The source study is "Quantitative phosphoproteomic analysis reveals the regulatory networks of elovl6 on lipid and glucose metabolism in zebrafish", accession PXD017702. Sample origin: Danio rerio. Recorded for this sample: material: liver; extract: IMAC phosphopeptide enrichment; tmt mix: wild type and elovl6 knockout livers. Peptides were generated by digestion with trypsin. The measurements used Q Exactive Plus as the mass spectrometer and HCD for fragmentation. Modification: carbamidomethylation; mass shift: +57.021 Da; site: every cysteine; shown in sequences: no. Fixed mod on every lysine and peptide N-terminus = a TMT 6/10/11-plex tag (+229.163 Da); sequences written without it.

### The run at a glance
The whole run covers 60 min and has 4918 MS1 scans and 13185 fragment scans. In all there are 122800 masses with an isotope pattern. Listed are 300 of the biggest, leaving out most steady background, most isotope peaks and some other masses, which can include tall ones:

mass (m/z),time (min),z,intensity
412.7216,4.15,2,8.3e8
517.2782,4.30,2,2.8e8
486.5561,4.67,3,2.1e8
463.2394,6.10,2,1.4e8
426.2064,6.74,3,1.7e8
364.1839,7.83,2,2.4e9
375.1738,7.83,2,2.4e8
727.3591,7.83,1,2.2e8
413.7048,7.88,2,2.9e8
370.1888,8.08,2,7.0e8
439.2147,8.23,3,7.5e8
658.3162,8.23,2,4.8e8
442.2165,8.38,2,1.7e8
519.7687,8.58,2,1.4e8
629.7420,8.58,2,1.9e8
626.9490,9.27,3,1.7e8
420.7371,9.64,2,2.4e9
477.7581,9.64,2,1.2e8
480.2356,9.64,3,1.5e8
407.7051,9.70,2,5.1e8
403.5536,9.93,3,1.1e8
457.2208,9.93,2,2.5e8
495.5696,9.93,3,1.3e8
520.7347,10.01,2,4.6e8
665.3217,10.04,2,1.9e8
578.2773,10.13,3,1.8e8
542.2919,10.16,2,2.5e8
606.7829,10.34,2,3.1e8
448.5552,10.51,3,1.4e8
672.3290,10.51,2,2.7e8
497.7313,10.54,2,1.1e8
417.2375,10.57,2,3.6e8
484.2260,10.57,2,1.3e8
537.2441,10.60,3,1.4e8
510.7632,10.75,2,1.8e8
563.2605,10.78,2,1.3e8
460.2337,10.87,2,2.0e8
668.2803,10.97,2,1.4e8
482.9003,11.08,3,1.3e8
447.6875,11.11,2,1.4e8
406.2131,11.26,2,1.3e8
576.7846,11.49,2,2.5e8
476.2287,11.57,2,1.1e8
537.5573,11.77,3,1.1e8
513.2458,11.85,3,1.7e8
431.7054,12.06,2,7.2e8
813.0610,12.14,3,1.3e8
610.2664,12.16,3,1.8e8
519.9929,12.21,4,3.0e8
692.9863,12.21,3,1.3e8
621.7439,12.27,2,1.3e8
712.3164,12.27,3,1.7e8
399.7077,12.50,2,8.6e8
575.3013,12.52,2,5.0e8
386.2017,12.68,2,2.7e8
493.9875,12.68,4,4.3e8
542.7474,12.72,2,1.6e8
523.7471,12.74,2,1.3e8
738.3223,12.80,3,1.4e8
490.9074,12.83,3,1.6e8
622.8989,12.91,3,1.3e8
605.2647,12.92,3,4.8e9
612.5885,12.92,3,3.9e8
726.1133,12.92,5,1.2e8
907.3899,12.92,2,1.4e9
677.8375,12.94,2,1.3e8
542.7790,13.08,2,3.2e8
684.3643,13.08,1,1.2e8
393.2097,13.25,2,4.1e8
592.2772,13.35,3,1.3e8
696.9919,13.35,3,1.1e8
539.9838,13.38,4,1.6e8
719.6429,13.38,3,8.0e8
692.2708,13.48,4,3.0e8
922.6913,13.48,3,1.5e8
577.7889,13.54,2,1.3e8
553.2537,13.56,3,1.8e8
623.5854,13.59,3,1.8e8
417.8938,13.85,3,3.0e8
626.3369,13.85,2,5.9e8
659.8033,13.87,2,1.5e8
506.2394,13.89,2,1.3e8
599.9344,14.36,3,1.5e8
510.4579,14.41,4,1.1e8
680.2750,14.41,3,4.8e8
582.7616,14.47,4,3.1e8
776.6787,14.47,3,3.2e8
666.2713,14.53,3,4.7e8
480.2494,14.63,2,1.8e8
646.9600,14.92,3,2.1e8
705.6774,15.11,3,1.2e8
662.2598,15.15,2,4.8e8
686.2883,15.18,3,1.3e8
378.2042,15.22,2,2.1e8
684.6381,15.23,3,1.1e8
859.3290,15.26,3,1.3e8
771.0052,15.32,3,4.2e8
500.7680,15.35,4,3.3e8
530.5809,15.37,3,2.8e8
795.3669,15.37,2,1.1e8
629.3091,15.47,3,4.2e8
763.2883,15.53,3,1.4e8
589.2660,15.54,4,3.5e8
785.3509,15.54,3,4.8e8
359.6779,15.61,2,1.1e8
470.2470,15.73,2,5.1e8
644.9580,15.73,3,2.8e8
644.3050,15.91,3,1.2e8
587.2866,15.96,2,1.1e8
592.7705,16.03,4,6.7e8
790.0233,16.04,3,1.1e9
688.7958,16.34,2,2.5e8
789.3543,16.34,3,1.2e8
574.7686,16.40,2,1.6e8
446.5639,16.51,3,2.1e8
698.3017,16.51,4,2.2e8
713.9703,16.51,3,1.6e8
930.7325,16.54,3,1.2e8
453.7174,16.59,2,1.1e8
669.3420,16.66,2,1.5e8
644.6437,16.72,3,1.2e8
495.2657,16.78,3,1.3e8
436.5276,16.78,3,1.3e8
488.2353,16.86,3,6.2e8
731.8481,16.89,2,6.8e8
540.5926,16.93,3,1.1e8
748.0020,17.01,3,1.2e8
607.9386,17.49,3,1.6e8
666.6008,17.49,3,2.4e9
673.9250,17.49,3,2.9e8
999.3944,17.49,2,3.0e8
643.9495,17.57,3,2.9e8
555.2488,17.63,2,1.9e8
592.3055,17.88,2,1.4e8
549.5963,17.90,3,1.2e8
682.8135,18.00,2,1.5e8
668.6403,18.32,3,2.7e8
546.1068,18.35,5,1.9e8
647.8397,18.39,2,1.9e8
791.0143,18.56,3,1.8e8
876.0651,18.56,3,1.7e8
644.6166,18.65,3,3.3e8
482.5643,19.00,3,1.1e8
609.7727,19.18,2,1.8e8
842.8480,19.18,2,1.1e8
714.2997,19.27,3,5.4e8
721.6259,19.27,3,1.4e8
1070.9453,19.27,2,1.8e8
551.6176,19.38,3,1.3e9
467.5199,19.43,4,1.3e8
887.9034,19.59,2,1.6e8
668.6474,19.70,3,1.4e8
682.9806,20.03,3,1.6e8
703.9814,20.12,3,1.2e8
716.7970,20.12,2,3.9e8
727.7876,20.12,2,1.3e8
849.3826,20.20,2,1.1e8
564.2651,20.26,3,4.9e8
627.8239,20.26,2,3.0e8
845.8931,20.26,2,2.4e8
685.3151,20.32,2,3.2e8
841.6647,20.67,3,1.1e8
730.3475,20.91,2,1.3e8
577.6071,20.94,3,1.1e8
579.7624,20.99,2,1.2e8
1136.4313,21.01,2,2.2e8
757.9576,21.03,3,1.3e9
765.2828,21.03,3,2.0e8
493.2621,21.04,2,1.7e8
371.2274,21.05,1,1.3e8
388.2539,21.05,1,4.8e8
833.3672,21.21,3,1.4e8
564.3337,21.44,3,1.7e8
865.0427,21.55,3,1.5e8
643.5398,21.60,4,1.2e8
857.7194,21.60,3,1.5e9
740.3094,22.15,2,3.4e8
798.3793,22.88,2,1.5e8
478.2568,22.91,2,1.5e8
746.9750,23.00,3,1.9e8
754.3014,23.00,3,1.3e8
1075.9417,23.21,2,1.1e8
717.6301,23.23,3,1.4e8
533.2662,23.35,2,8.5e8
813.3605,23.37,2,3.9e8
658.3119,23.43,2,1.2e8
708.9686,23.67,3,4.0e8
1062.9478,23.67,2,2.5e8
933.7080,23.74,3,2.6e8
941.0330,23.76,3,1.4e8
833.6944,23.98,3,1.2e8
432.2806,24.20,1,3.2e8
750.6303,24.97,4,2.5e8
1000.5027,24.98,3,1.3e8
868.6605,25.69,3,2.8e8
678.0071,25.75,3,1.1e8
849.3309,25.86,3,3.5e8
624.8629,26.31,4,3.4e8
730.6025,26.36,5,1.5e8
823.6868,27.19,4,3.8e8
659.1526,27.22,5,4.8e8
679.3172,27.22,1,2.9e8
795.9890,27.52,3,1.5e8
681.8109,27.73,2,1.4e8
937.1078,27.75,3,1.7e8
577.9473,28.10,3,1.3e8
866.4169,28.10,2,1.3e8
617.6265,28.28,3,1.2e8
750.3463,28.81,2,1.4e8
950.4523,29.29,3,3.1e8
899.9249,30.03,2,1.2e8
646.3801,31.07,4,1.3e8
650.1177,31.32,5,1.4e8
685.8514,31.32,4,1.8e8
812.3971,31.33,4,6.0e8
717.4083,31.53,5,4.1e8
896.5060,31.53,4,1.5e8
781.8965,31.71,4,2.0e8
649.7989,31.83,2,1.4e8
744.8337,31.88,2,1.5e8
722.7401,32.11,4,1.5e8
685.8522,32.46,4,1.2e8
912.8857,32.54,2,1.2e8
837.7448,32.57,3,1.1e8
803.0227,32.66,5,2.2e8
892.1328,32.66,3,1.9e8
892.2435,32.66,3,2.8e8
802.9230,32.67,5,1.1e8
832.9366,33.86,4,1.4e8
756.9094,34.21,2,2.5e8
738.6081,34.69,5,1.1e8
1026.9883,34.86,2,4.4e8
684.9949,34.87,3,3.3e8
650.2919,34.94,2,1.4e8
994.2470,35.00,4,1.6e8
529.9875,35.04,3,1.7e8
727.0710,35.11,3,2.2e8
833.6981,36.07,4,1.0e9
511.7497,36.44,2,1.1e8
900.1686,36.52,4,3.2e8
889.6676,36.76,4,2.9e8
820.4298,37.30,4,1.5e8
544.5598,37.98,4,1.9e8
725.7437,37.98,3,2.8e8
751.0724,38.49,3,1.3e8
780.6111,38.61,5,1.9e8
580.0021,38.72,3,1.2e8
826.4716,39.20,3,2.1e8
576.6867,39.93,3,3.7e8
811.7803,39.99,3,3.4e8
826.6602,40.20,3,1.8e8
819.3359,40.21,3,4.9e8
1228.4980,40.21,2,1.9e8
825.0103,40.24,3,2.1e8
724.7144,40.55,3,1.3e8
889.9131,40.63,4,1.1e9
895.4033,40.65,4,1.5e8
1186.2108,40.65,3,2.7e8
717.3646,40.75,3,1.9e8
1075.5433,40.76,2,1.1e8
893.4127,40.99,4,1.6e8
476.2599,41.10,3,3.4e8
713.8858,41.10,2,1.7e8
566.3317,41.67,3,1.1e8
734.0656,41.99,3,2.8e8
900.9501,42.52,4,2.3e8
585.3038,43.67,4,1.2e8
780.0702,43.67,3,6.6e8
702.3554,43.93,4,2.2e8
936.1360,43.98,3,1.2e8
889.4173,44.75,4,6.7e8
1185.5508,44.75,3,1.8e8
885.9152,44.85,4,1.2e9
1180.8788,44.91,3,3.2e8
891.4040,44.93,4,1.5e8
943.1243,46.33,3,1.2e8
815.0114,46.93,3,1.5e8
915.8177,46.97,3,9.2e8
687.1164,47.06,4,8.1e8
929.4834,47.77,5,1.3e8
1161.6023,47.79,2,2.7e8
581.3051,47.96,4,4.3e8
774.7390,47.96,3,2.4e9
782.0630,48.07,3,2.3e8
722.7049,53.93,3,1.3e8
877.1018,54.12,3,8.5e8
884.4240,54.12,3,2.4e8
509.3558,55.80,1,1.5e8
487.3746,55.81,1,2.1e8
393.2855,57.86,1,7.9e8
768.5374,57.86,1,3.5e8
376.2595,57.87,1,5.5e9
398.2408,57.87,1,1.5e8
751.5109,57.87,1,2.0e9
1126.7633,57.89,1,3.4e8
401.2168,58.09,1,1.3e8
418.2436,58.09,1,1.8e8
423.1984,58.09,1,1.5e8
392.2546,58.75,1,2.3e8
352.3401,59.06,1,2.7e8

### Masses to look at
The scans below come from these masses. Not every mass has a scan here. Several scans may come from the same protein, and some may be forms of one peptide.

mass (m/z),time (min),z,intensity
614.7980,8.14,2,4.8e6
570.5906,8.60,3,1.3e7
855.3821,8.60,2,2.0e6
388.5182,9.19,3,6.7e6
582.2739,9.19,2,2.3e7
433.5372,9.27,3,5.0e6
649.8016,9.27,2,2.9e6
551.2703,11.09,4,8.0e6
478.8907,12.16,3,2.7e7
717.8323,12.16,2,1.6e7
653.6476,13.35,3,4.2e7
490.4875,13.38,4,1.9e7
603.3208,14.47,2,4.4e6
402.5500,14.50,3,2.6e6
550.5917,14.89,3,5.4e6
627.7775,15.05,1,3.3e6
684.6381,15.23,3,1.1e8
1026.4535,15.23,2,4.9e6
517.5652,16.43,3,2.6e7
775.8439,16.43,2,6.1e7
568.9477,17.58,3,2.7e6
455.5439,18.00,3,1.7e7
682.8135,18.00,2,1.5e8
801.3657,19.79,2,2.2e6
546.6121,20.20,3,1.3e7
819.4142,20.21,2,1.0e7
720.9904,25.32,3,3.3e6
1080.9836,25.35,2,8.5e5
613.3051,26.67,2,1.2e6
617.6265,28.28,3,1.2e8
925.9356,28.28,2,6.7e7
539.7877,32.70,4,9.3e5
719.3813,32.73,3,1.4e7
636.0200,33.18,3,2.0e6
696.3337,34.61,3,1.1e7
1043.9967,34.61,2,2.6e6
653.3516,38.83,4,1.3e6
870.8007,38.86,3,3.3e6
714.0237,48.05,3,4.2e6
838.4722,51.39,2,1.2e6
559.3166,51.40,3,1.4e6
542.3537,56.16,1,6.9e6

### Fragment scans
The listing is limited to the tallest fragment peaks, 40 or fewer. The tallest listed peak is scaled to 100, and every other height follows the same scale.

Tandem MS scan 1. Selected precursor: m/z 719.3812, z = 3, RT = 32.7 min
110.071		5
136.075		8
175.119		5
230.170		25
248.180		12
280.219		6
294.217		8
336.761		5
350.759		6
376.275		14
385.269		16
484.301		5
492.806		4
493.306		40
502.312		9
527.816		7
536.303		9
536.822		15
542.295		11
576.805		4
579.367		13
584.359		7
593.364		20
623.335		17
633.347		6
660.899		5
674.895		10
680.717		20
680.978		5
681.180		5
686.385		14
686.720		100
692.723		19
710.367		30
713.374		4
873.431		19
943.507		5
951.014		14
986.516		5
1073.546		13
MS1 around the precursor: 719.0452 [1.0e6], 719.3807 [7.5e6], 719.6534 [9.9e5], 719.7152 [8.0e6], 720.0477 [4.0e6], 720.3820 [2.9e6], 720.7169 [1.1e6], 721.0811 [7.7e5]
Best candidate: KIS[+79.9663]TDSLYSSCK
Chance of being right: 95%
Fragment ions: 136.075 is imm. Y, 230.170 is intact tag, 294.217 is b1++, 350.759 is b2++, 376.275 is y1, 385.269 is b3-H3PO4++, 493.306 is b5-H3PO4++, 536.303 is y2, 536.822 is b6-H3PO4++, 542.295 is b5++, 576.805 is b6-H2O++, 593.364 is b7-H3PO4++, 623.335 is y3, 633.347 is b7-H2O++, 674.895 is b8-H3PO4++, 686.720 is precursor-H3PO4+++, 710.367 is y4, 713.374 is precursor-H2O+++, 873.431 is y5, 986.516 is y6, 1073.546 is y7

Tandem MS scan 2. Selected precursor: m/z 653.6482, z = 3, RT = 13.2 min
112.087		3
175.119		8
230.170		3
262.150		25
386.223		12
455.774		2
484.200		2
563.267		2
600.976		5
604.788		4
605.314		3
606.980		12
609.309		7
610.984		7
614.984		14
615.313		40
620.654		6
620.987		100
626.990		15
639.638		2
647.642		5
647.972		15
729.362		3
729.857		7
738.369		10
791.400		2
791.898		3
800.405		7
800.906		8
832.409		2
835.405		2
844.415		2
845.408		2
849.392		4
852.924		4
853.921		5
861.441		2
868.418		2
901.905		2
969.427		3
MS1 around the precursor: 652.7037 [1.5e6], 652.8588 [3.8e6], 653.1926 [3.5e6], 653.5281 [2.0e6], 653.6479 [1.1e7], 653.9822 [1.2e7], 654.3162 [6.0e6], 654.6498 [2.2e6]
Best candidate: SS[+79.9663]PPRRPSSSYGESR
Chance of being right: 75%
Not ruled out: S[+79.9663]SPPRRPSSSYGESR, 15%
Fragment ions, assuming the first: 112.087 is imm. R-NH3, 175.119 is y1, 230.170 is intact tag, 262.150 is y2, 386.223 is b2-H3PO4, 484.200 is b2, 563.267 is y10++, 620.987 is precursor-H3PO4+++, 647.642 is precursor-H2O+++, 647.972 is precursor-NH3+++, 729.362 is y13-H2O++, 729.857 is y13-NH3++, 738.369 is y13++, 800.405 is b13-H3PO4++, 800.906 is b13-H3PO4++ iso1, 849.392 is b13++, 969.427 is y9

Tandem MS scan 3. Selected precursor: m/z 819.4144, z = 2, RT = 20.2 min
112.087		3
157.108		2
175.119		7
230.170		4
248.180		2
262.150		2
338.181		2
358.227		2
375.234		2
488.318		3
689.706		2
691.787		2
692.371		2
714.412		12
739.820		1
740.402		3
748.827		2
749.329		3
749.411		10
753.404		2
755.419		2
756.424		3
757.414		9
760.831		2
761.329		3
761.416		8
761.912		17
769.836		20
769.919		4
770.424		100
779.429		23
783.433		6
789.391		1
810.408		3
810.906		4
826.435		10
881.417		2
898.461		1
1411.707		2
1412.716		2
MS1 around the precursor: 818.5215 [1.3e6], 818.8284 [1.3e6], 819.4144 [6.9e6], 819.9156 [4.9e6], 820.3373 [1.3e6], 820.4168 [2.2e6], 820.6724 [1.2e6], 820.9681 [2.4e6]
Best candidate: QQRDS[+79.9663]PELLSR
Chance of being right: 99%
Fragment ions: 112.087 is imm. R-NH3, 157.108 is y1-H2O, 175.119 is y1, 230.170 is intact tag, 262.150 is y2, 358.227 is b1, 375.234 is y3, 488.318 is y4, 714.412 is y6, 757.414 is b4, 770.424 is precursor-H3PO4++, 783.433 is y7-H3PO4, 810.408 is precursor-H2O++, 810.906 is precursor-NH3++, 826.435 is b5-H3PO4, 881.417 is y7, 898.461 is y8-H3PO4

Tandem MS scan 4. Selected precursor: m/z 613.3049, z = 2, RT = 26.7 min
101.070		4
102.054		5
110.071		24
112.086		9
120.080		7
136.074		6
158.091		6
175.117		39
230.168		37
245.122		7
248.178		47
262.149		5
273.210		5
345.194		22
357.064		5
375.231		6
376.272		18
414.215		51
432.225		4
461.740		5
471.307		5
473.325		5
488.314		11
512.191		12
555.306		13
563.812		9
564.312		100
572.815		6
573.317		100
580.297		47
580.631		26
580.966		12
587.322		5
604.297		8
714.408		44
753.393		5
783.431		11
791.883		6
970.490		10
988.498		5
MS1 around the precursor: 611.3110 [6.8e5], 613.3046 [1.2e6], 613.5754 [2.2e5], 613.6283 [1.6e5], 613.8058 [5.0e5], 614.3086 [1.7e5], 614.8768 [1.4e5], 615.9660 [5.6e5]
Compared with scan 3, the neutral mass is about 412.22 Da lighter. The peaks in common include that scan's y1, y2, y3, y4 and y6. Moved by the same mass: that scan's b4 to 345.194 (b1 here).
Best candidate: DS[+79.9663]PELLSR
Chance of being right: 99%
Fragment ions: 102.054 is imm. E, 112.086 is imm. R-NH3, 158.091 is y1-NH3, 175.117 is y1, 230.168 is intact tag, 245.122 is y2-NH3, 262.149 is y2, 345.194 is b1, 375.231 is y3, 414.215 is b2-H3PO4, 488.314 is y4, 512.191 is b2, 564.312 is precursor-H3PO4++, 604.297 is precursor-H2O++, 714.408 is y6, 753.393 is b5-H3PO4, 783.431 is y7-H3PO4

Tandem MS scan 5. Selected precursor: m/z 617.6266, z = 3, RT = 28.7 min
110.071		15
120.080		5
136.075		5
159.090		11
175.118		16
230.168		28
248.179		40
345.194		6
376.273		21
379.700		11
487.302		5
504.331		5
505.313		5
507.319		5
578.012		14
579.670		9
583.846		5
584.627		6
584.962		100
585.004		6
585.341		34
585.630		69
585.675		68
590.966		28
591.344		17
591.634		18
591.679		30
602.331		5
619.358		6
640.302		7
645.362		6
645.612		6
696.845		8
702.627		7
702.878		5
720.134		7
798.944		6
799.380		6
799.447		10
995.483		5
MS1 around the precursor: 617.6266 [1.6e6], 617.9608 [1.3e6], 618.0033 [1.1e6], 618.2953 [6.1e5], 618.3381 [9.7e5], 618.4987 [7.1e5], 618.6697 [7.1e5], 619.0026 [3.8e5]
Best candidate: DQERPPS[+79.9663]EELWR
Chance of being right: 90%
Fragment ions: 159.090 is imm. W, 175.118 is y1, 230.168 is intact tag, 345.194 is b1, 379.700 is b4++, 584.962 is precursor-H3PO4+++, 640.302 is b9-H3PO4++, 696.845 is b10-H3PO4++, 995.483 is y8-H3PO4

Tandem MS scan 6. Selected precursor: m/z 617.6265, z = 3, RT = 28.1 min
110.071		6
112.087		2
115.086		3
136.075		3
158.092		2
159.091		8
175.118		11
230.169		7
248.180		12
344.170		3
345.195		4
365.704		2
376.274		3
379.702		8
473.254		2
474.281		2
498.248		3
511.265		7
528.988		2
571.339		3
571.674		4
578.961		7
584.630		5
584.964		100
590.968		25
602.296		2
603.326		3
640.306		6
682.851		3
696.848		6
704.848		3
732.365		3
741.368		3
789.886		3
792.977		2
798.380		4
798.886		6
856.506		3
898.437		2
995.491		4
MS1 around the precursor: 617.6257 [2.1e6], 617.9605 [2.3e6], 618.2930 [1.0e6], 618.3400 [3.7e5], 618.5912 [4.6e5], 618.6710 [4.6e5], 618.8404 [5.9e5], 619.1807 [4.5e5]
The same precursor as scan 5. The peaks in common include that scan's b1, b4++ and y1.
Best candidate: DQERPPS[+79.9663]EELWR
Chance of being right: 99%
Fragment ions: 112.087 is imm. R-NH3, 158.092 is y1-NH3, 159.091 is imm. W, 175.118 is y1, 230.169 is intact tag, 344.170 is y2-NH3, 345.195 is b1, 379.702 is b4++, 473.254 is b2, 474.281 is y3, 498.248 is y8-H3PO4++, 511.265 is b7-H3PO4++, 584.964 is precursor-H3PO4+++, 602.296 is b3, 603.326 is y4, 640.306 is b9-H3PO4++, 696.848 is b10-H3PO4++, 704.848 is y11-H3PO4++, 732.365 is y5, 741.368 is b4-NH3, 789.886 is b11-H3PO4++, 898.437 is y7-H3PO4, 995.491 is y8-H3PO4

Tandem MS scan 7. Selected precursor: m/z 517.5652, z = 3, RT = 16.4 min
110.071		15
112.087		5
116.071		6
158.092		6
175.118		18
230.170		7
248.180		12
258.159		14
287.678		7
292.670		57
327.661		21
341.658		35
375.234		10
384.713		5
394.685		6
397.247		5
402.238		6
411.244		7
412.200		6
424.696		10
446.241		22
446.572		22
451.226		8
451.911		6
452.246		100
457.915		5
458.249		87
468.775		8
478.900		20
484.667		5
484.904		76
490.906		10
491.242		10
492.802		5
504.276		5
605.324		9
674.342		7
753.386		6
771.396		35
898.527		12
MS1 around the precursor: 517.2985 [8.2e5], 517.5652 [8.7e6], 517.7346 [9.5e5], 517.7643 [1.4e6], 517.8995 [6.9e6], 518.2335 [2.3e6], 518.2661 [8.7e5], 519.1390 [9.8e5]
Best candidate: ERS[+79.9663]PS[+79.9663]TELSR
Chance of being right: 95%
Fragment ions: 112.087 is imm. R-NH3, 158.092 is y1-NH3, 175.118 is y1, 230.170 is intact tag, 258.159 is b2++, 292.670 is b3-H3PO4++, 341.658 is b3++, 375.234 is y3, 424.696 is b5-H3PO4++, 484.904 is precursor-H3PO4+++, 504.276 is y4, 605.324 is y5, 674.342 is y6-H3PO4, 771.396 is y7-H3PO4

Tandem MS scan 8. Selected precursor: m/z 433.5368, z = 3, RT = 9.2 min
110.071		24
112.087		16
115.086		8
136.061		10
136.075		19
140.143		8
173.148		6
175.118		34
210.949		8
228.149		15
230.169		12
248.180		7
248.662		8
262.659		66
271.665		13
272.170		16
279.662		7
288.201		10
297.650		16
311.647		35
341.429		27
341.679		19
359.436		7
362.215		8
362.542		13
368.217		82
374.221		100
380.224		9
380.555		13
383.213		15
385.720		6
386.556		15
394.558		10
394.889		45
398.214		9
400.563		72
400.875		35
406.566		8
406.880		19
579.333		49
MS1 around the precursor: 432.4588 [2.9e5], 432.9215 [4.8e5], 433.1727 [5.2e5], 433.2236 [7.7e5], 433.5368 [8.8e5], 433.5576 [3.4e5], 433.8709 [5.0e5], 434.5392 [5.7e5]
Best candidate: S[+79.9663]RS[+79.9663]PVHAR
Chance of being right: 99%
Fragment ions: 110.071 is imm. H, 112.087 is imm. R-NH3, 175.118 is y1, 228.149 is b2-H3PO4++, 230.169 is intact tag, 311.647 is b3-H3PO4++, 383.213 is y3, 400.875 is precursor-H3PO4+++, 579.333 is y5

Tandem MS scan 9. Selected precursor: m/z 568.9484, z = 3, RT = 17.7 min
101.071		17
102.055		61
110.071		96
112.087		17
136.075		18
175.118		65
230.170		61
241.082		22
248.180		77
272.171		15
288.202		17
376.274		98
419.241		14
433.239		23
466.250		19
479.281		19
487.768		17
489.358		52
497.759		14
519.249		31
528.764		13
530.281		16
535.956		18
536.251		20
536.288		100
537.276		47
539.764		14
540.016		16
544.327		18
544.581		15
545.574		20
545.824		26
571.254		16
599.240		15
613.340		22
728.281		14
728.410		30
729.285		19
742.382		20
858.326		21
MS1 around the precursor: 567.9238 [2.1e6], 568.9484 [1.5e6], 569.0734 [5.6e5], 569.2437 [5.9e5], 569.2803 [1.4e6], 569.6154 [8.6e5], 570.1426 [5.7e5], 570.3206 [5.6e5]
Best candidate: QIQEHEQGS[+79.9663]ALR
Chance of being right: 90%
Fragment ions: 101.071 is imm. Q, 102.055 is imm. E, 110.071 is imm. H, 112.087 is imm. R-NH3, 175.118 is y1, 230.170 is intact tag, 288.202 is y2, 433.239 is b5++, 497.759 is b6++, 536.288 is precursor-H3PO4+++, 613.340 is y6-H3PO4, 728.410 is b4, 742.382 is y7-H3PO4

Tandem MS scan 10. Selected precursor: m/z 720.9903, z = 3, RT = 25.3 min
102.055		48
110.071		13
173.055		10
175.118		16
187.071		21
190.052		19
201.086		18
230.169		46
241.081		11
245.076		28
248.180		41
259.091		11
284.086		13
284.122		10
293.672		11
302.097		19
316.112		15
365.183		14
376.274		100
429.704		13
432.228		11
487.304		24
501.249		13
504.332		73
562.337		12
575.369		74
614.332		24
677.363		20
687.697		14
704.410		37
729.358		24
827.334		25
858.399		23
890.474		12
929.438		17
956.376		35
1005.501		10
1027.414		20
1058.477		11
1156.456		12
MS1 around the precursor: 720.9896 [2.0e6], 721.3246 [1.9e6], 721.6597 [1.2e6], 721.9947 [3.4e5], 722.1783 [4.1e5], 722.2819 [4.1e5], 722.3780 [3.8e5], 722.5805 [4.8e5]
Best candidate: SDS[+79.9663]LDEAEDGEEAQK
Chance of being right: 95%
Fragment ions: 102.055 is imm. E, 173.055 is DG internal, 187.071 is GE internal, 201.086 is EA internal, 230.169 is intact tag, 241.081 is EE-H2O internal, 245.076 is DE internal, 259.091 is EE internal, 284.086 is EDG-H2O internal, 302.097 is EDG internal, 316.112 is DEA internal, 376.274 is y1, 432.228 is b2, 487.304 is y2-NH3, 501.249 is b3-H3PO4, 504.332 is y2, 575.369 is y3, 614.332 is b4-H3PO4, 704.410 is y4, 729.358 is b5-H3PO4, 827.334 is b5, 858.399 is b6-H3PO4, 890.474 is y6, 929.438 is b7-H3PO4, 956.376 is b6, 1005.501 is y7, 1027.414 is b7, 1058.477 is b8-H3PO4, 1156.456 is b8

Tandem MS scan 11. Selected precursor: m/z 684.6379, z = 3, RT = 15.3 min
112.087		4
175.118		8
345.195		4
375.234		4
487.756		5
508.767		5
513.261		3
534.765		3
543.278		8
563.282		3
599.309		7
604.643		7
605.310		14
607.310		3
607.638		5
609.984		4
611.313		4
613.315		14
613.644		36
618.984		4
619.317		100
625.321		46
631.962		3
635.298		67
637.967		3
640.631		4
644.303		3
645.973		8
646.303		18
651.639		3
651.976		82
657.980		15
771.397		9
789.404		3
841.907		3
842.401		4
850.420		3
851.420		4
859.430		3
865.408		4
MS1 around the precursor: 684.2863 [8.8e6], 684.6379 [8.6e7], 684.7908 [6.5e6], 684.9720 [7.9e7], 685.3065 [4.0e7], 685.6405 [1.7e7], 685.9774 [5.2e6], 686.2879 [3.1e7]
Relative to scan 7, the neutral mass is about 501.22 Da heavier. Shared peaks include that scan's y1 and y3. Shifted by that mass, divided by the ion's charge: that scan's b2++ to 508.767 (b6++ here).
Best candidate: DTERERS[+79.9663]PS[+79.9663]TELSR
Chance of being right: 55%
Not ruled out: DTERERS[+79.9663]PST[+79.9663]ELSR, 25%; something unlisted, 20%
Fragment ions, assuming the first: 112.087 is imm. R-NH3, 175.118 is y1, 345.195 is b1, 375.234 is y3, 508.767 is b6++, 543.278 is b7-H3PO4++, 651.976 is precursor-H3PO4+++, 771.397 is y7-H3PO4

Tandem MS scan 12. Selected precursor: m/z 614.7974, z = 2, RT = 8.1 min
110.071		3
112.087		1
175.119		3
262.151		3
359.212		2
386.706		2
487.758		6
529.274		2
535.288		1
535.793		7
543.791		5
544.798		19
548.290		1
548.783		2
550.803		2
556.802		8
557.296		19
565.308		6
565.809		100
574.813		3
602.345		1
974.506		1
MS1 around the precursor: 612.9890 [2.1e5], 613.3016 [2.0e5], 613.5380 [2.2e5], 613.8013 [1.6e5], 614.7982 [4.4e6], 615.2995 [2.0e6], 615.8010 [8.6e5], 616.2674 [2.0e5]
Best candidate: ESRPS[+79.9663]STR
Chance of being right: 20%
Not ruled out: ESRPSS[+79.9663]TR, 20%; ESRPSST[+79.9663]R, 5%; something unlisted, 55%
Fragment ions, assuming the first: 112.087 is imm. R-NH3, 175.119 is y1, 359.212 is b1, 386.706 is y7-H3PO4++, 529.274 is y5-H3PO4, 565.809 is precursor-H3PO4++, 602.345 is b3

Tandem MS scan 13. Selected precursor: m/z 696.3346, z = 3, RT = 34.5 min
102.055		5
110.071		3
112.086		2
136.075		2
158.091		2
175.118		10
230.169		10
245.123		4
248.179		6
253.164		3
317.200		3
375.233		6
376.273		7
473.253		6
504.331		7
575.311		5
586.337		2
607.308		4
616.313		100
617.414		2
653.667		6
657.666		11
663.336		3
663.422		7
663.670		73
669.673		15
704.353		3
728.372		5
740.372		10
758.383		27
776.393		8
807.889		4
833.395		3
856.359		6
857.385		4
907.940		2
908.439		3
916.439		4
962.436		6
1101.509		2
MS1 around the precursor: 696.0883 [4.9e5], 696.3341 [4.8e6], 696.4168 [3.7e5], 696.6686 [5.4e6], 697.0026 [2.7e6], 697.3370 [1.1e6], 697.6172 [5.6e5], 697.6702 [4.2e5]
Best candidate: SSS[+79.9663]LGDIREEEAELSR
Chance of being right: 45%
Not ruled out: SS[+79.9663]SLGDIREEEAELSR, 45%
Fragment ions, assuming the first: 102.055 is imm. E, 112.086 is imm. R-NH3, 158.091 is y1-NH3, 175.118 is y1, 230.169 is intact tag, 245.123 is y2-NH3, 317.200 is b1, 375.233 is y3, 473.253 is b3-H3PO4, 575.311 is y5, 586.337 is b4-H3PO4, 607.308 is y10-H2O++, 616.313 is y10++, 663.670 is precursor-H3PO4+++, 704.353 is y6, 758.383 is b6-H3PO4, 807.889 is b13-H3PO4++, 833.395 is y7, 856.359 is b6, 907.940 is b15-H3PO4++, 908.439 is b15-H3PO4++ iso1, 962.436 is y8, 1101.509 is y9-NH3

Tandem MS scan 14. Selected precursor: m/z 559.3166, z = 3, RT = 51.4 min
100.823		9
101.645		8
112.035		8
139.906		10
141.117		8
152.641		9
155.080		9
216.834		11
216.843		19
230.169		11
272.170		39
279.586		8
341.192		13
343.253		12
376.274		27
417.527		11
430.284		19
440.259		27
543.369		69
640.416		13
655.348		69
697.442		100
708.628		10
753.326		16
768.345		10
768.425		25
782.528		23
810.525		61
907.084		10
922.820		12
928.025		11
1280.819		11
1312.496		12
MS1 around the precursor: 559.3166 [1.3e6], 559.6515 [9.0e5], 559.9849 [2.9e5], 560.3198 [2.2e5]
Best candidate: LSLPGLLSQVS[+79.9663]PR
Chance of being right: 99%
Fragment ions: 155.080 is PG internal, 230.169 is intact tag, 272.170 is y2, 341.192 is y3-H3PO4, 343.253 is b1, 430.284 is b2, 440.259 is y4-H3PO4, 543.369 is b3, 640.416 is b4, 655.348 is y6-H3PO4, 697.442 is b5, 753.326 is y6, 782.528 is a6, 810.525 is b6

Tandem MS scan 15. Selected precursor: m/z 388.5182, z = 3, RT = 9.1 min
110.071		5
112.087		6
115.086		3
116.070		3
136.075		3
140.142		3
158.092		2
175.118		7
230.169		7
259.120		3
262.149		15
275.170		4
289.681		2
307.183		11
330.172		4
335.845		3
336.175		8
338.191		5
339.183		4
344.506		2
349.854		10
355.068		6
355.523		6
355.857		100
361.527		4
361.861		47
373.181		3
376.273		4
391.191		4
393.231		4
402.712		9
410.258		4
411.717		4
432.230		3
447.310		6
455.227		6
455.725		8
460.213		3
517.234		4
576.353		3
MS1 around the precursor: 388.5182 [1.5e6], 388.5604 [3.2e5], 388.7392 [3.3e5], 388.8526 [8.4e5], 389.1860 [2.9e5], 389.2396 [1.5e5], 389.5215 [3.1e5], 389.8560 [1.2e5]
Best candidate: YRGS[+79.9663]ESR
Chance of being right: 90%
Fragment ions: 112.087 is imm. R-NH3, 136.075 is imm. Y, 158.092 is y1-NH3, 175.118 is y1, 230.169 is intact tag, 259.120 is y5-H3PO4++, 262.149 is y2, 275.170 is b2++, 338.191 is b4-H3PO4++, 355.857 is precursor-H3PO4+++, 373.181 is y3-H2O, 391.191 is y3, 393.231 is b1, 402.712 is b5-H3PO4++, 460.213 is y4-H3PO4, 517.234 is y5-H3PO4

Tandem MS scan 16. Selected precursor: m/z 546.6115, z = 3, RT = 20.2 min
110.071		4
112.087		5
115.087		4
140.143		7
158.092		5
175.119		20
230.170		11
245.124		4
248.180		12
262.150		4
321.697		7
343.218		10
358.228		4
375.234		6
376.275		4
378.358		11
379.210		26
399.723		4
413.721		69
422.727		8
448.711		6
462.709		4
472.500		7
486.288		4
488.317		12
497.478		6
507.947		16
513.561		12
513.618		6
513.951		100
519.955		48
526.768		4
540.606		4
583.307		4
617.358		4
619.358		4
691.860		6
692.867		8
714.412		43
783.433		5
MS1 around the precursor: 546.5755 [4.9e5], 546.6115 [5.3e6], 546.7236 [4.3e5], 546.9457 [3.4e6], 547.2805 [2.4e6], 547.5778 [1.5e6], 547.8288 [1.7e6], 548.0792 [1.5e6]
Same neutral mass as scan 3, at another charge and at about the same time. The peaks in common include scan 3's b1, y1, y2, y3, y4 and y6.
Best candidate: QQRDS[+79.9663]PELLSR
Chance of being right: 99%
Fragment ions: 112.087 is imm. R-NH3, 158.092 is y1-NH3, 175.119 is y1, 230.170 is intact tag, 245.124 is y2-NH3, 262.150 is y2, 321.697 is b3++, 358.228 is b1, 375.234 is y3, 379.210 is b4++, 413.721 is b5-H3PO4++, 462.709 is b5++, 486.288 is b2, 488.317 is y4, 513.951 is precursor-H3PO4+++, 526.768 is b7-H3PO4++, 540.606 is precursor-H2O+++, 583.307 is b8-H3PO4++, 617.358 is y5, 714.412 is y6, 783.433 is y7-H3PO4

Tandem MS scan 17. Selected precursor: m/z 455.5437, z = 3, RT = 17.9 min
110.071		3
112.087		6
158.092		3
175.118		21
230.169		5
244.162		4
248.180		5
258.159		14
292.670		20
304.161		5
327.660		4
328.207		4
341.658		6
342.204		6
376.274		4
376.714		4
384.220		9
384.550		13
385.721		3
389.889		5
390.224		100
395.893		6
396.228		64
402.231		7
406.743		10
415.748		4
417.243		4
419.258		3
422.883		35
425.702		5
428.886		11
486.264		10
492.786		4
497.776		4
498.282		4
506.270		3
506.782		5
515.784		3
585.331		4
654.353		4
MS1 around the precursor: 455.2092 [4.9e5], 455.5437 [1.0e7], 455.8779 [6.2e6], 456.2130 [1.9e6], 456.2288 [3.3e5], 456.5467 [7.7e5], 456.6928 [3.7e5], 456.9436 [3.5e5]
Best candidate: ERS[+79.9663]VS[+79.9663]LER
Chance of being right: 90%
Fragment ions: 112.087 is imm. R-NH3, 158.092 is y1-NH3, 175.118 is y1, 230.169 is intact tag, 258.159 is b2++, 292.670 is b3-H3PO4++, 304.161 is y2, 341.658 is b3++, 342.204 is b4-H3PO4++, 417.243 is y3, 422.883 is precursor-H3PO4+++, 425.702 is b5-H3PO4++, 486.264 is y4-H3PO4, 498.282 is b2-NH3, 585.331 is y5-H3PO4

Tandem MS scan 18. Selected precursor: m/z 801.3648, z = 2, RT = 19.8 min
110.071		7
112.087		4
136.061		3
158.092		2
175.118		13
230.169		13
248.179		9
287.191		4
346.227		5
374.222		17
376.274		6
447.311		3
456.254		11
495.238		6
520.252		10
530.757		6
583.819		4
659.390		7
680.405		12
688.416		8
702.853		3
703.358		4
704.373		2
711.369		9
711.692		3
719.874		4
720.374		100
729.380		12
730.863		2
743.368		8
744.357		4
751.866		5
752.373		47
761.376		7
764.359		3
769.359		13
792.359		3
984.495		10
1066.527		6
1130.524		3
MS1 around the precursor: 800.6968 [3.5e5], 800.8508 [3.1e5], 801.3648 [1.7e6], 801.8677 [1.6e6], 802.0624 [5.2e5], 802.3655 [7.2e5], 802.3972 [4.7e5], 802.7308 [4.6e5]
Best candidate: GSPPPSYS[+79.9663]PTM[+15.9949]R
Chance of being right: 80%
Not ruled out: GSPPPS[+79.9663]YSPTM[+15.9949]R, 10%
Fragment ions, assuming the first: 112.087 is imm. R-NH3, 158.092 is y1-NH3, 175.118 is y1, 230.169 is intact tag, 287.191 is b1, 346.227 is a2, 374.222 is b2, 456.254 is y4-CH4SO, 520.252 is y4, 752.373 is precursor-H3PO4++, 792.359 is precursor-H2O++, 984.495 is b8-H3PO4, 1130.524 is y10-H3PO4

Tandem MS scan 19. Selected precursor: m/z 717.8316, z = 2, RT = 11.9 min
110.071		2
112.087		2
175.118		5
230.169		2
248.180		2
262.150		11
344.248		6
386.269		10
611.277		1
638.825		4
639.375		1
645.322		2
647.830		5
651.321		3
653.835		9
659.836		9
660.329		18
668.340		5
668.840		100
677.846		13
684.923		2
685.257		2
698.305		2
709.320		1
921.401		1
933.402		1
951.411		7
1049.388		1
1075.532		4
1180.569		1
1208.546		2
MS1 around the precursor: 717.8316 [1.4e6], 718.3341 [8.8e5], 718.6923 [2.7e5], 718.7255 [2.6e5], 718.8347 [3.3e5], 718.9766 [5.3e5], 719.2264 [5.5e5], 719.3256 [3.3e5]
Best candidate: RPSS[+79.9663]SYGESR
Chance of being right: 60%
Not ruled out: RPS[+79.9663]SSYGESR, 40%
Fragment ions, assuming the first: 112.087 is imm. R-NH3, 175.118 is y1, 230.169 is intact tag, 262.150 is y2, 386.269 is b1, 611.277 is y5, 639.375 is b4-H3PO4, 668.840 is precursor-H3PO4++, 698.305 is y6, 709.320 is precursor-NH3++, 951.411 is y9-H3PO4, 1049.388 is y9, 1075.532 is b8-H3PO4

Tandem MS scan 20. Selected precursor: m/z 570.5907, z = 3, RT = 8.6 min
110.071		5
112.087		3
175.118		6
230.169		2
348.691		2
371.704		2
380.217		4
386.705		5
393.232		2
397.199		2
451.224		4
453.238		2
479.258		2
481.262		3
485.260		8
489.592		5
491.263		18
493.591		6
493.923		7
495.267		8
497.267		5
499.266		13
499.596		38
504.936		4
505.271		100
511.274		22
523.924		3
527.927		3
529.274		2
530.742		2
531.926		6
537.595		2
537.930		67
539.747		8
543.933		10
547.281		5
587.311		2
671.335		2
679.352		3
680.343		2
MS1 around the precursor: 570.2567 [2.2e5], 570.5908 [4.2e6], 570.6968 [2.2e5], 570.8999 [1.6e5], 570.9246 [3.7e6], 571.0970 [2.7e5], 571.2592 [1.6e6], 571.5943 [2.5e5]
Best candidate: AS[+79.9663]SRES[+79.9663]RPSSTR
Chance of being right: 15%
Not ruled out: ASS[+79.9663]RES[+79.9663]RPSSTR, 10%; AS[+79.9663]SRESRPS[+79.9663]STR, 10%; AS[+79.9663]SRESRPSS[+79.9663]TR, 10%; something unlisted, 55%
Fragment ions, assuming the first: 112.087 is imm. R-NH3, 175.118 is y1, 230.169 is intact tag, 371.704 is b5-H3PO4++, 386.705 is y7-H3PO4++, 451.224 is y8-H3PO4++, 529.274 is y5-H2O, 537.930 is precursor-H3PO4+++, 547.281 is y5

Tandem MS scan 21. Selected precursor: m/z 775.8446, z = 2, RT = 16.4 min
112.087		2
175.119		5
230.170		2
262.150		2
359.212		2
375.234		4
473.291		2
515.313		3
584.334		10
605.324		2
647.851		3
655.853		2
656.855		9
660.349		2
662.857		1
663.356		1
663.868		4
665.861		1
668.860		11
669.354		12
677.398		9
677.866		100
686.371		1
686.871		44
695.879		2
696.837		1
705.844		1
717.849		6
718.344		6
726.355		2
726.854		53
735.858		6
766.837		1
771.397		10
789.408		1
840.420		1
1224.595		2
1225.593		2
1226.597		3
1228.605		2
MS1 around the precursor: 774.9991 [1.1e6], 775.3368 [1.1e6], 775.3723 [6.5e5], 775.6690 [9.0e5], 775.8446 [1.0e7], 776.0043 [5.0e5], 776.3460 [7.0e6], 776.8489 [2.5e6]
Same neutral mass as scan 7, at another charge and at about the same time. The peaks in common include scan 7's y1, y3 and y5.
Best candidate: ERS[+79.9663]PS[+79.9663]TELSR
Chance of being right: 95%
Fragment ions: 112.087 is imm. R-NH3, 175.119 is y1, 230.170 is intact tag, 262.150 is y2, 359.212 is b1, 375.234 is y3, 515.313 is b2, 584.334 is b3-H3PO4, 605.324 is y5, 726.854 is precursor-H3PO4++, 766.837 is precursor-H2O++, 771.397 is y7-H3PO4

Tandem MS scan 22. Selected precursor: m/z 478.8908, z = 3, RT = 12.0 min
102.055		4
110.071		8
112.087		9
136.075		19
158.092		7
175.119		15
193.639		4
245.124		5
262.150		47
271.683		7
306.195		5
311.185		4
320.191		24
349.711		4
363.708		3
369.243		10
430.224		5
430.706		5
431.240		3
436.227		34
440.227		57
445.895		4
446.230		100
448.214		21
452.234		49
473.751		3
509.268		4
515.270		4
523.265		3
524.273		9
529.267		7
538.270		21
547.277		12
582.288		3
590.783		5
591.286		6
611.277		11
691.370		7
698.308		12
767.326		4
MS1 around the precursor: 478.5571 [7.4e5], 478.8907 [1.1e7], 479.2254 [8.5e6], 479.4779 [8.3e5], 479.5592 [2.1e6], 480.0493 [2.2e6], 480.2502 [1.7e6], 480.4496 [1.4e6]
Best candidate: RPSS[+79.9663]SYGESR
Chance of being right: 90%
Not ruled out: RPS[+79.9663]SSYGESR, 10%
Fragment ions, assuming the first: 102.055 is imm. E, 112.087 is imm. R-NH3, 136.075 is imm. Y, 158.092 is y1-NH3, 175.119 is y1, 193.639 is b1++, 245.124 is y2-NH3, 262.150 is y2, 320.191 is b4-H3PO4++, 363.708 is b5-H3PO4++, 446.230 is precursor-H3PO4+++, 448.214 is y4, 473.751 is b7-H3PO4++, 538.270 is b8-H3PO4++, 611.277 is y5, 698.308 is y6, 767.326 is y7-H3PO4

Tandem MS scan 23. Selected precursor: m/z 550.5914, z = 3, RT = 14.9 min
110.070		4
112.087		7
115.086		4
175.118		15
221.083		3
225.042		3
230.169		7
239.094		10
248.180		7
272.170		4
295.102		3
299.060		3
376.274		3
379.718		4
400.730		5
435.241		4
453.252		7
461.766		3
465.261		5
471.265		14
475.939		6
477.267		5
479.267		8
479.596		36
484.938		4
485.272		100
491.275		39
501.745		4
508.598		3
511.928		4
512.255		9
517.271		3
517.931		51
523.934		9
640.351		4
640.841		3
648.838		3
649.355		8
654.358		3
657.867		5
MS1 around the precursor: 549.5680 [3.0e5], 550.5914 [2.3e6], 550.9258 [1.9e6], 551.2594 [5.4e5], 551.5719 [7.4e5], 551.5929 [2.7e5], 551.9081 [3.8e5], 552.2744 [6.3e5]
Best candidate: ERERS[+79.9663]VS[+79.9663]LER
Chance of being right: 90%
Fragment ions: 112.087 is imm. R-NH3, 175.118 is y1, 230.169 is intact tag, 400.730 is b4++, 435.241 is b5-H3PO4++, 517.931 is precursor-H3PO4+++

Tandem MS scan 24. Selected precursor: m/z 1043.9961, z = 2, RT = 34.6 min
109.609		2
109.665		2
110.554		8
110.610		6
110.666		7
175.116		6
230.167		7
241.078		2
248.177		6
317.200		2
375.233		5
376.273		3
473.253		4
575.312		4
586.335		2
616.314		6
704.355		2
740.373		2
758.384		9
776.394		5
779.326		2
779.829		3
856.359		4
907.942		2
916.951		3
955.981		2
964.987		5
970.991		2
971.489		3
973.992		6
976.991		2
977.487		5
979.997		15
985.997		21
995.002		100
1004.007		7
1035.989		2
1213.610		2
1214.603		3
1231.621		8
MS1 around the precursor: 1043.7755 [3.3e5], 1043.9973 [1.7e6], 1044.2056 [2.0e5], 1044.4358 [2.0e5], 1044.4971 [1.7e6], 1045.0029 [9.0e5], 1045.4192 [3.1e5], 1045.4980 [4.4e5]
Best candidate: SS[+79.9663]SLGDIREEEAELSR
Chance of being right: 50%
Not ruled out: SSS[+79.9663]LGDIREEEAELSR, 45%
Fragment ions, assuming the first: 175.116 is y1, 230.167 is intact tag, 317.200 is b1, 375.233 is y3, 473.253 is b3-H3PO4, 575.312 is y5, 586.335 is b4-H3PO4, 616.314 is y10++, 704.355 is y6, 758.384 is b6-H3PO4, 856.359 is b6, 907.942 is b15-H3PO4++, 995.002 is precursor-H3PO4++, 1213.610 is y10-H2O, 1214.603 is y10-NH3, 1231.621 is y10

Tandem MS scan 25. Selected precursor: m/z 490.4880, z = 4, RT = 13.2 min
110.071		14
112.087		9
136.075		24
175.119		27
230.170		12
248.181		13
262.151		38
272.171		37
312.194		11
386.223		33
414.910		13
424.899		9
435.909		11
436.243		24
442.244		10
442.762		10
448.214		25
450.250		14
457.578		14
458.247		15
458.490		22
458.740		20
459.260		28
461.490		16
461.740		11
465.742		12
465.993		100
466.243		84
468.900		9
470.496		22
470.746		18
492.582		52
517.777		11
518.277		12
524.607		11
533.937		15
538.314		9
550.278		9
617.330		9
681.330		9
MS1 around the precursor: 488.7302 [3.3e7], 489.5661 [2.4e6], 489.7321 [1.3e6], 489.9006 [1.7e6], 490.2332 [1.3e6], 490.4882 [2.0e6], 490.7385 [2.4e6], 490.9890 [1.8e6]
Against scan 22, the neutral mass is about 524.27 Da heavier. Shared peaks include that scan's y1, y2 and y4.
Best candidate: SS[+79.9663]PPRRPSSSYGESR
Chance of being right: 55%
Not ruled out: S[+79.9663]SPPRRPSSSYGESR, 20%; something unlisted, 25%
Fragment ions, assuming the first: 112.087 is imm. R-NH3, 136.075 is imm. Y, 175.119 is y1, 230.170 is intact tag, 262.151 is y2, 386.223 is b2-H3PO4, 448.214 is y4, 465.993 is precursor-H3PO4++++, 466.243 is precursor-H3PO4++++ iso1, 492.582 is y13+++, 681.330 is y12-NH3++

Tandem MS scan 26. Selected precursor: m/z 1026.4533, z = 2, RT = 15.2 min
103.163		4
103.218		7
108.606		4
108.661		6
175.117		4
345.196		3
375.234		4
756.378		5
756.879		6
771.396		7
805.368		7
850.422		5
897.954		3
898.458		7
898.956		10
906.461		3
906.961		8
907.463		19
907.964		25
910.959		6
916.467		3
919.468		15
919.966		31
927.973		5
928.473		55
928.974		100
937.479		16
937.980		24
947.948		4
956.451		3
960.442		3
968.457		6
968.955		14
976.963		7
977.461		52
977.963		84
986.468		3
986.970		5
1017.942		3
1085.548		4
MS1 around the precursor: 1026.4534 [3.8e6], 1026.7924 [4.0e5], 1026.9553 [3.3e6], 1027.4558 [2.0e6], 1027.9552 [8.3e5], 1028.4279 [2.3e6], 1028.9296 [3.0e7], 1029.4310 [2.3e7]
Best candidate: DTERERS[+79.9663]PS[+79.9663]TELSR
Chance of being right: 50%
Not ruled out: DTERERS[+79.9663]PST[+79.9663]ELSR, 20%; DT[+79.9663]ERERSPS[+79.9663]TELSR, 5%; DT[+79.9663]ERERS[+79.9663]PSTELSR, 5%; something unlisted, 20%
Fragment ions, assuming the first: 175.117 is y1, 345.196 is b1, 375.234 is y3, 771.396 is y7-H3PO4, 805.368 is y13-H3PO4++, 977.461 is precursor-H3PO4++, 977.963 is precursor-H3PO4++ iso1, 1017.942 is precursor-NH3++, 1085.548 is b7-H3PO4

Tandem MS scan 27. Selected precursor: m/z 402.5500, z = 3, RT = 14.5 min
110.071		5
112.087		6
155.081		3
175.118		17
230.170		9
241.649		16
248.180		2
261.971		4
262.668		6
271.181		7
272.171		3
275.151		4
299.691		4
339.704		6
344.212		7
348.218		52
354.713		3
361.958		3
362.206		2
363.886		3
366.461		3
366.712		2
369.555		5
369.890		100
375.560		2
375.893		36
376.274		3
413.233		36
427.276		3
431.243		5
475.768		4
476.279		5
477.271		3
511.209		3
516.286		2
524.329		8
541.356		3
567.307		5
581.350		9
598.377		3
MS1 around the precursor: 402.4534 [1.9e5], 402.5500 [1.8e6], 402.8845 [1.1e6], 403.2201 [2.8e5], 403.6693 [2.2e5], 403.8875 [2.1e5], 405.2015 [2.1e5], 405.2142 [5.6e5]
Best candidate: NS[+79.9663]PGPLRR
Chance of being right: 99%
Fragment ions: 112.087 is imm. R-NH3, 155.081 is PG internal, 175.118 is y1, 230.170 is intact tag, 262.668 is y4-NH3++, 271.181 is y4++, 299.691 is y5++, 339.704 is y6-NH3++, 344.212 is b1, 348.218 is y6++, 369.890 is precursor-H3PO4+++, 413.233 is b2-H3PO4, 427.276 is y3-NH3, 511.209 is b2, 524.329 is y4-NH3, 541.356 is y4, 567.307 is b4-H3PO4, 581.350 is y5-NH3, 598.377 is y5

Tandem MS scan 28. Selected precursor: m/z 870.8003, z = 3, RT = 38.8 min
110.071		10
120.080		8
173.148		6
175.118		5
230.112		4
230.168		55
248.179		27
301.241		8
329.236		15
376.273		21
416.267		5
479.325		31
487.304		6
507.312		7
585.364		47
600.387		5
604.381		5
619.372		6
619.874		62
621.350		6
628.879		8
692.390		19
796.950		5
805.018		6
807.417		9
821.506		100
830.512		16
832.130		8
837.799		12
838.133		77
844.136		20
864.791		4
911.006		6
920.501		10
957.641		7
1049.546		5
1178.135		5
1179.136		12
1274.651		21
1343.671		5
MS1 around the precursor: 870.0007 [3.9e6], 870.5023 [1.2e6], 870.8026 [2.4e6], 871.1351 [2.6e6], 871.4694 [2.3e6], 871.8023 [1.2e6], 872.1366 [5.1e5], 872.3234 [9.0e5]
Best candidate: VSALKPDS[+79.9663]PQELDANMK
Chance of being right: 99%
Fragment ions: 230.168 is intact tag, 301.241 is a1, 329.236 is b1, 376.273 is y1, 416.267 is b2, 479.325 is b5++, 487.304 is b3, 507.312 is y2, 585.364 is b7++, 600.387 is b4, 619.874 is b8-H3PO4++, 621.350 is y3, 692.390 is y4, 796.950 is b11-H3PO4++, 807.417 is y5, 838.133 is precursor-H3PO4+++, 864.791 is precursor-H2O+++, 911.006 is b13-H3PO4++, 920.501 is y6, 957.641 is b5, 1049.546 is y7, 1274.651 is y9, 1343.671 is y10-H3PO4

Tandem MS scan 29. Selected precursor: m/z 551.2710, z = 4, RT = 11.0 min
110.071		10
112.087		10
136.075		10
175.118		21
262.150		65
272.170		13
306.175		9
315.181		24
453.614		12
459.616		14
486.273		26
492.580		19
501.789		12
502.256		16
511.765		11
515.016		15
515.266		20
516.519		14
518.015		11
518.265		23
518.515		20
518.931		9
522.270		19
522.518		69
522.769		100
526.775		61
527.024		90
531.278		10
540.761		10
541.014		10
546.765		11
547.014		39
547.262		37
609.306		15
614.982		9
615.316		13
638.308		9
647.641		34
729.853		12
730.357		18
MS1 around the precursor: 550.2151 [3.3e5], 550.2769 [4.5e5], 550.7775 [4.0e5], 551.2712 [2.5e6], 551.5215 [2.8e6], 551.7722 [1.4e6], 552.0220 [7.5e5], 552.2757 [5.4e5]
Best candidate: SRSS[+79.9663]PPRRPSSSYGESR
Chance of being right: 55%
Not ruled out: SRS[+79.9663]SPPRRPSSSYGESR, 15%; S[+79.9663]RSSPPRRPSSSYGESR, 10%; something unlisted, 20%
Fragment ions, assuming the first: 112.087 is imm. R-NH3, 136.075 is imm. Y, 175.118 is y1, 262.150 is y2, 315.181 is b4-H3PO4++, 492.580 is y13+++, 502.256 is b11+++, 526.775 is precursor-H3PO4++++, 527.024 is precursor-H3PO4++++ iso1, 546.765 is precursor-H2O++++, 547.014 is precursor-NH3++++, 547.262 is precursor-NH3++++ iso1, 647.641 is b15+++, 729.853 is y13-NH3++, 730.357 is y13-NH3++ iso1

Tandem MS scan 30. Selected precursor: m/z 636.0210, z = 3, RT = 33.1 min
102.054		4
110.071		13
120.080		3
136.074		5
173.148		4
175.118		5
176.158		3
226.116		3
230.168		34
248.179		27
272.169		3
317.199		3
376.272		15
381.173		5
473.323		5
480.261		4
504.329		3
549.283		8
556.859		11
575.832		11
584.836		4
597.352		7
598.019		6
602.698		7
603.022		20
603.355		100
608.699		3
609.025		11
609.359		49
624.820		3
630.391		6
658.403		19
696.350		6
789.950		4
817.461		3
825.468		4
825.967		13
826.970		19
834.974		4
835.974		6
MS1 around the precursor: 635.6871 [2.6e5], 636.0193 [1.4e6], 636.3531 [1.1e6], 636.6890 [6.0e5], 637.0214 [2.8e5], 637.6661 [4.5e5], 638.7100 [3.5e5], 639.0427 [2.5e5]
Best candidate: SYS[+79.9663]FPKPGQK
Chance of being right: 99%
Fragment ions: 120.080 is imm. F, 136.074 is imm. Y, 230.168 is intact tag, 317.199 is b1, 376.272 is y1, 480.261 is b2, 504.329 is y2, 549.283 is b3-H3PO4, 556.859 is y6++, 575.832 is b6-H3PO4++, 603.355 is precursor-H3PO4+++, 624.820 is b6++, 630.391 is y7++, 658.403 is y4, 696.350 is b4-H3PO4

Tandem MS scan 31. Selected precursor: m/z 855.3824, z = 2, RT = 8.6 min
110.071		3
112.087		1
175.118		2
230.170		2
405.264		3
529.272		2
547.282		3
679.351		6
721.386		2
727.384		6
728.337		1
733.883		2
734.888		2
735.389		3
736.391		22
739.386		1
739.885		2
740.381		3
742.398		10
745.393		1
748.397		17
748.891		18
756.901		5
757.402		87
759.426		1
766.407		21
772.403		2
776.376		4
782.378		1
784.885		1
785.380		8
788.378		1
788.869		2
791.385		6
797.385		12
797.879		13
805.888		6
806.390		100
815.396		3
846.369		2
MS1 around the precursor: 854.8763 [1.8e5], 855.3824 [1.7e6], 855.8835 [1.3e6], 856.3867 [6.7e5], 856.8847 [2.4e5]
Best candidate: AS[+79.9663]SRES[+79.9663]RPSSTR
Chance of being right: 15%
Not ruled out: ASS[+79.9663]RES[+79.9663]RPSSTR, 15%; AS[+79.9663]SRESRPSS[+79.9663]TR, 15%; AS[+79.9663]SRESRPS[+79.9663]STR, 10%; something unlisted, 45%
Fragment ions, assuming the first: 112.087 is imm. R-NH3, 175.118 is y1, 230.170 is intact tag, 529.272 is y5-H2O, 547.282 is y5, 742.398 is b5-H3PO4, 772.403 is y7-H3PO4, 806.390 is precursor-H3PO4++, 846.369 is precursor-H2O++

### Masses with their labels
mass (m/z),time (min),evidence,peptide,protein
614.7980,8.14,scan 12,ESRPS[+79.9663]STR (only a guess),"ncoa5, if the peptide is right"
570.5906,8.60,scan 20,AS[+79.9663]SRES[+79.9663]RPSSTR (only a guess),"ncoa5, if the peptide is right"
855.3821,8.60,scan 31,AS[+79.9663]SRES[+79.9663]RPSSTR (only a guess),"ncoa5, if the peptide is right"
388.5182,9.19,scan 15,YRGS[+79.9663]ESR,ncoa5
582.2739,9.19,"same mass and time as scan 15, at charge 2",YRGS[+79.9663]ESR,ncoa5
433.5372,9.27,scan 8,S[+79.9663]RS[+79.9663]PVHAR,ncoa5
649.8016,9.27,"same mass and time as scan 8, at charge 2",S[+79.9663]RS[+79.9663]PVHAR,ncoa5
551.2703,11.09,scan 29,SRSS[+79.9663]PPRRPSSSYGESR (uncertain),"ncoa5, if the peptide is right"
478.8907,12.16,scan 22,RPSS[+79.9663]SYGESR (site uncertain),ncoa5
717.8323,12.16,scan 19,RPSS[+79.9663]SYGESR (site uncertain),ncoa5
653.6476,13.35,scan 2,SS[+79.9663]PPRRPSSSYGESR (site uncertain),ncoa5
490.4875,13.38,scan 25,SS[+79.9663]PPRRPSSSYGESR (uncertain),"ncoa5, if the peptide is right"
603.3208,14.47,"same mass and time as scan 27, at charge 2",NS[+79.9663]PGPLRR,taok2a
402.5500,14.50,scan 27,NS[+79.9663]PGPLRR,taok2a
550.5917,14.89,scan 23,ERERS[+79.9663]VS[+79.9663]LER,CH73-131E21.2
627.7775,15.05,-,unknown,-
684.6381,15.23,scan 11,DTERERS[+79.9663]PS[+79.9663]TELSR (uncertain),"CH73-131E21.2, if the peptide is right"
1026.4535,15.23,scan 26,DTERERS[+79.9663]PS[+79.9663]TELSR (only a guess),"CH73-131E21.2, if the peptide is right"
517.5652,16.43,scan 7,ERS[+79.9663]PS[+79.9663]TELSR,CH73-131E21.2
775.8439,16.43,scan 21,ERS[+79.9663]PS[+79.9663]TELSR,CH73-131E21.2
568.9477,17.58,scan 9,QIQEHEQGS[+79.9663]ALR,taok2a
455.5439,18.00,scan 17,ERS[+79.9663]VS[+79.9663]LER,CH73-131E21.2
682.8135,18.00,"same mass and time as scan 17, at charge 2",ERS[+79.9663]VS[+79.9663]LER,CH73-131E21.2
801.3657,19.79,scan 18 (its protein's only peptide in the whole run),GSPPPSYS[+79.9663]PTM[+15.9949]R (site uncertain),ttyh2 (rests on one peptide)
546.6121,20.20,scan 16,QQRDS[+79.9663]PELLSR,als2b
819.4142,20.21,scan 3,QQRDS[+79.9663]PELLSR,als2b
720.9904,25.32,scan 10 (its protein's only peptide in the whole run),SDS[+79.9663]LDEAEDGEEAQK,pi4kab (rests on one peptide)
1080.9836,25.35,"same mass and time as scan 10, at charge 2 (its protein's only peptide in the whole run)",SDS[+79.9663]LDEAEDGEEAQK,pi4kab (rests on one peptide)
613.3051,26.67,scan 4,DS[+79.9663]PELLSR,als2b
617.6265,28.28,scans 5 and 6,DQERPPS[+79.9663]EELWR,CH73-131E21.2
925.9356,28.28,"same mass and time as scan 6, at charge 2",DQERPPS[+79.9663]EELWR,CH73-131E21.2
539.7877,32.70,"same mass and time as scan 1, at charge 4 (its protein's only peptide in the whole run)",KIS[+79.9663]TDSLYSSCK,plekhm1 (rests on one peptide)
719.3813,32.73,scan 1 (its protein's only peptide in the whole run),KIS[+79.9663]TDSLYSSCK,plekhm1 (rests on one peptide)
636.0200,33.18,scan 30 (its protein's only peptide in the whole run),SYS[+79.9663]FPKPGQK,syk (rests on one peptide)
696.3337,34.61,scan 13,SSS[+79.9663]LGDIREEEAELSR (site uncertain),als2b
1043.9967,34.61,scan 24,SS[+79.9663]SLGDIREEEAELSR (site uncertain),als2b
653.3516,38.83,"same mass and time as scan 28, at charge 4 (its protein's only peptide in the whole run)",VSALKPDS[+79.9663]PQELDANMK,reps2 (rests on one peptide)
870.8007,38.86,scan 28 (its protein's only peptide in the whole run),VSALKPDS[+79.9663]PQELDANMK,reps2 (rests on one peptide)
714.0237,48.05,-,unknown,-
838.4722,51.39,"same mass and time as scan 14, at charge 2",LSLPGLLSQVS[+79.9663]PR,als2b
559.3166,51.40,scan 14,LSLPGLLSQVS[+79.9663]PR,als2b
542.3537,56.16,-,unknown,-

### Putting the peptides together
- Scans 2, 8, 15, 19 and 22: 4 peptides of Nuclear receptor coactivator 5 isoform X1 (ncoa5, A0A8M2BDI8). These scans cover residues 106-120, 126-133 and 169-175 of its 622 residues. Scans 12, 20, 25, 29 and 31 may belong here too.
- Scans 3, 4, 13, 14, 16 and 24: 4 peptides of Alsin isoform X5 (als2b, A0A8M3AT50). These scans cover residues 488-503, 505-517 and 1368-1378 of its 1689 residues.
- Scans 5, 6, 7, 17, 21 and 23: 4 peptides of LUC7 domain-containing protein (CH73-131E21.2, A3KMT0). These scans cover residues 351-362, 382-391 and 394-403 of its 417 residues. Scans 11 and 26 may belong here too.
- Scans 9 and 27: 2 peptides of non-specific serine/threonine protein kinase (taok2a, A0A8M3AQT9). These scans cover residues 449-460 and 1099-1106 of its 1141 residues.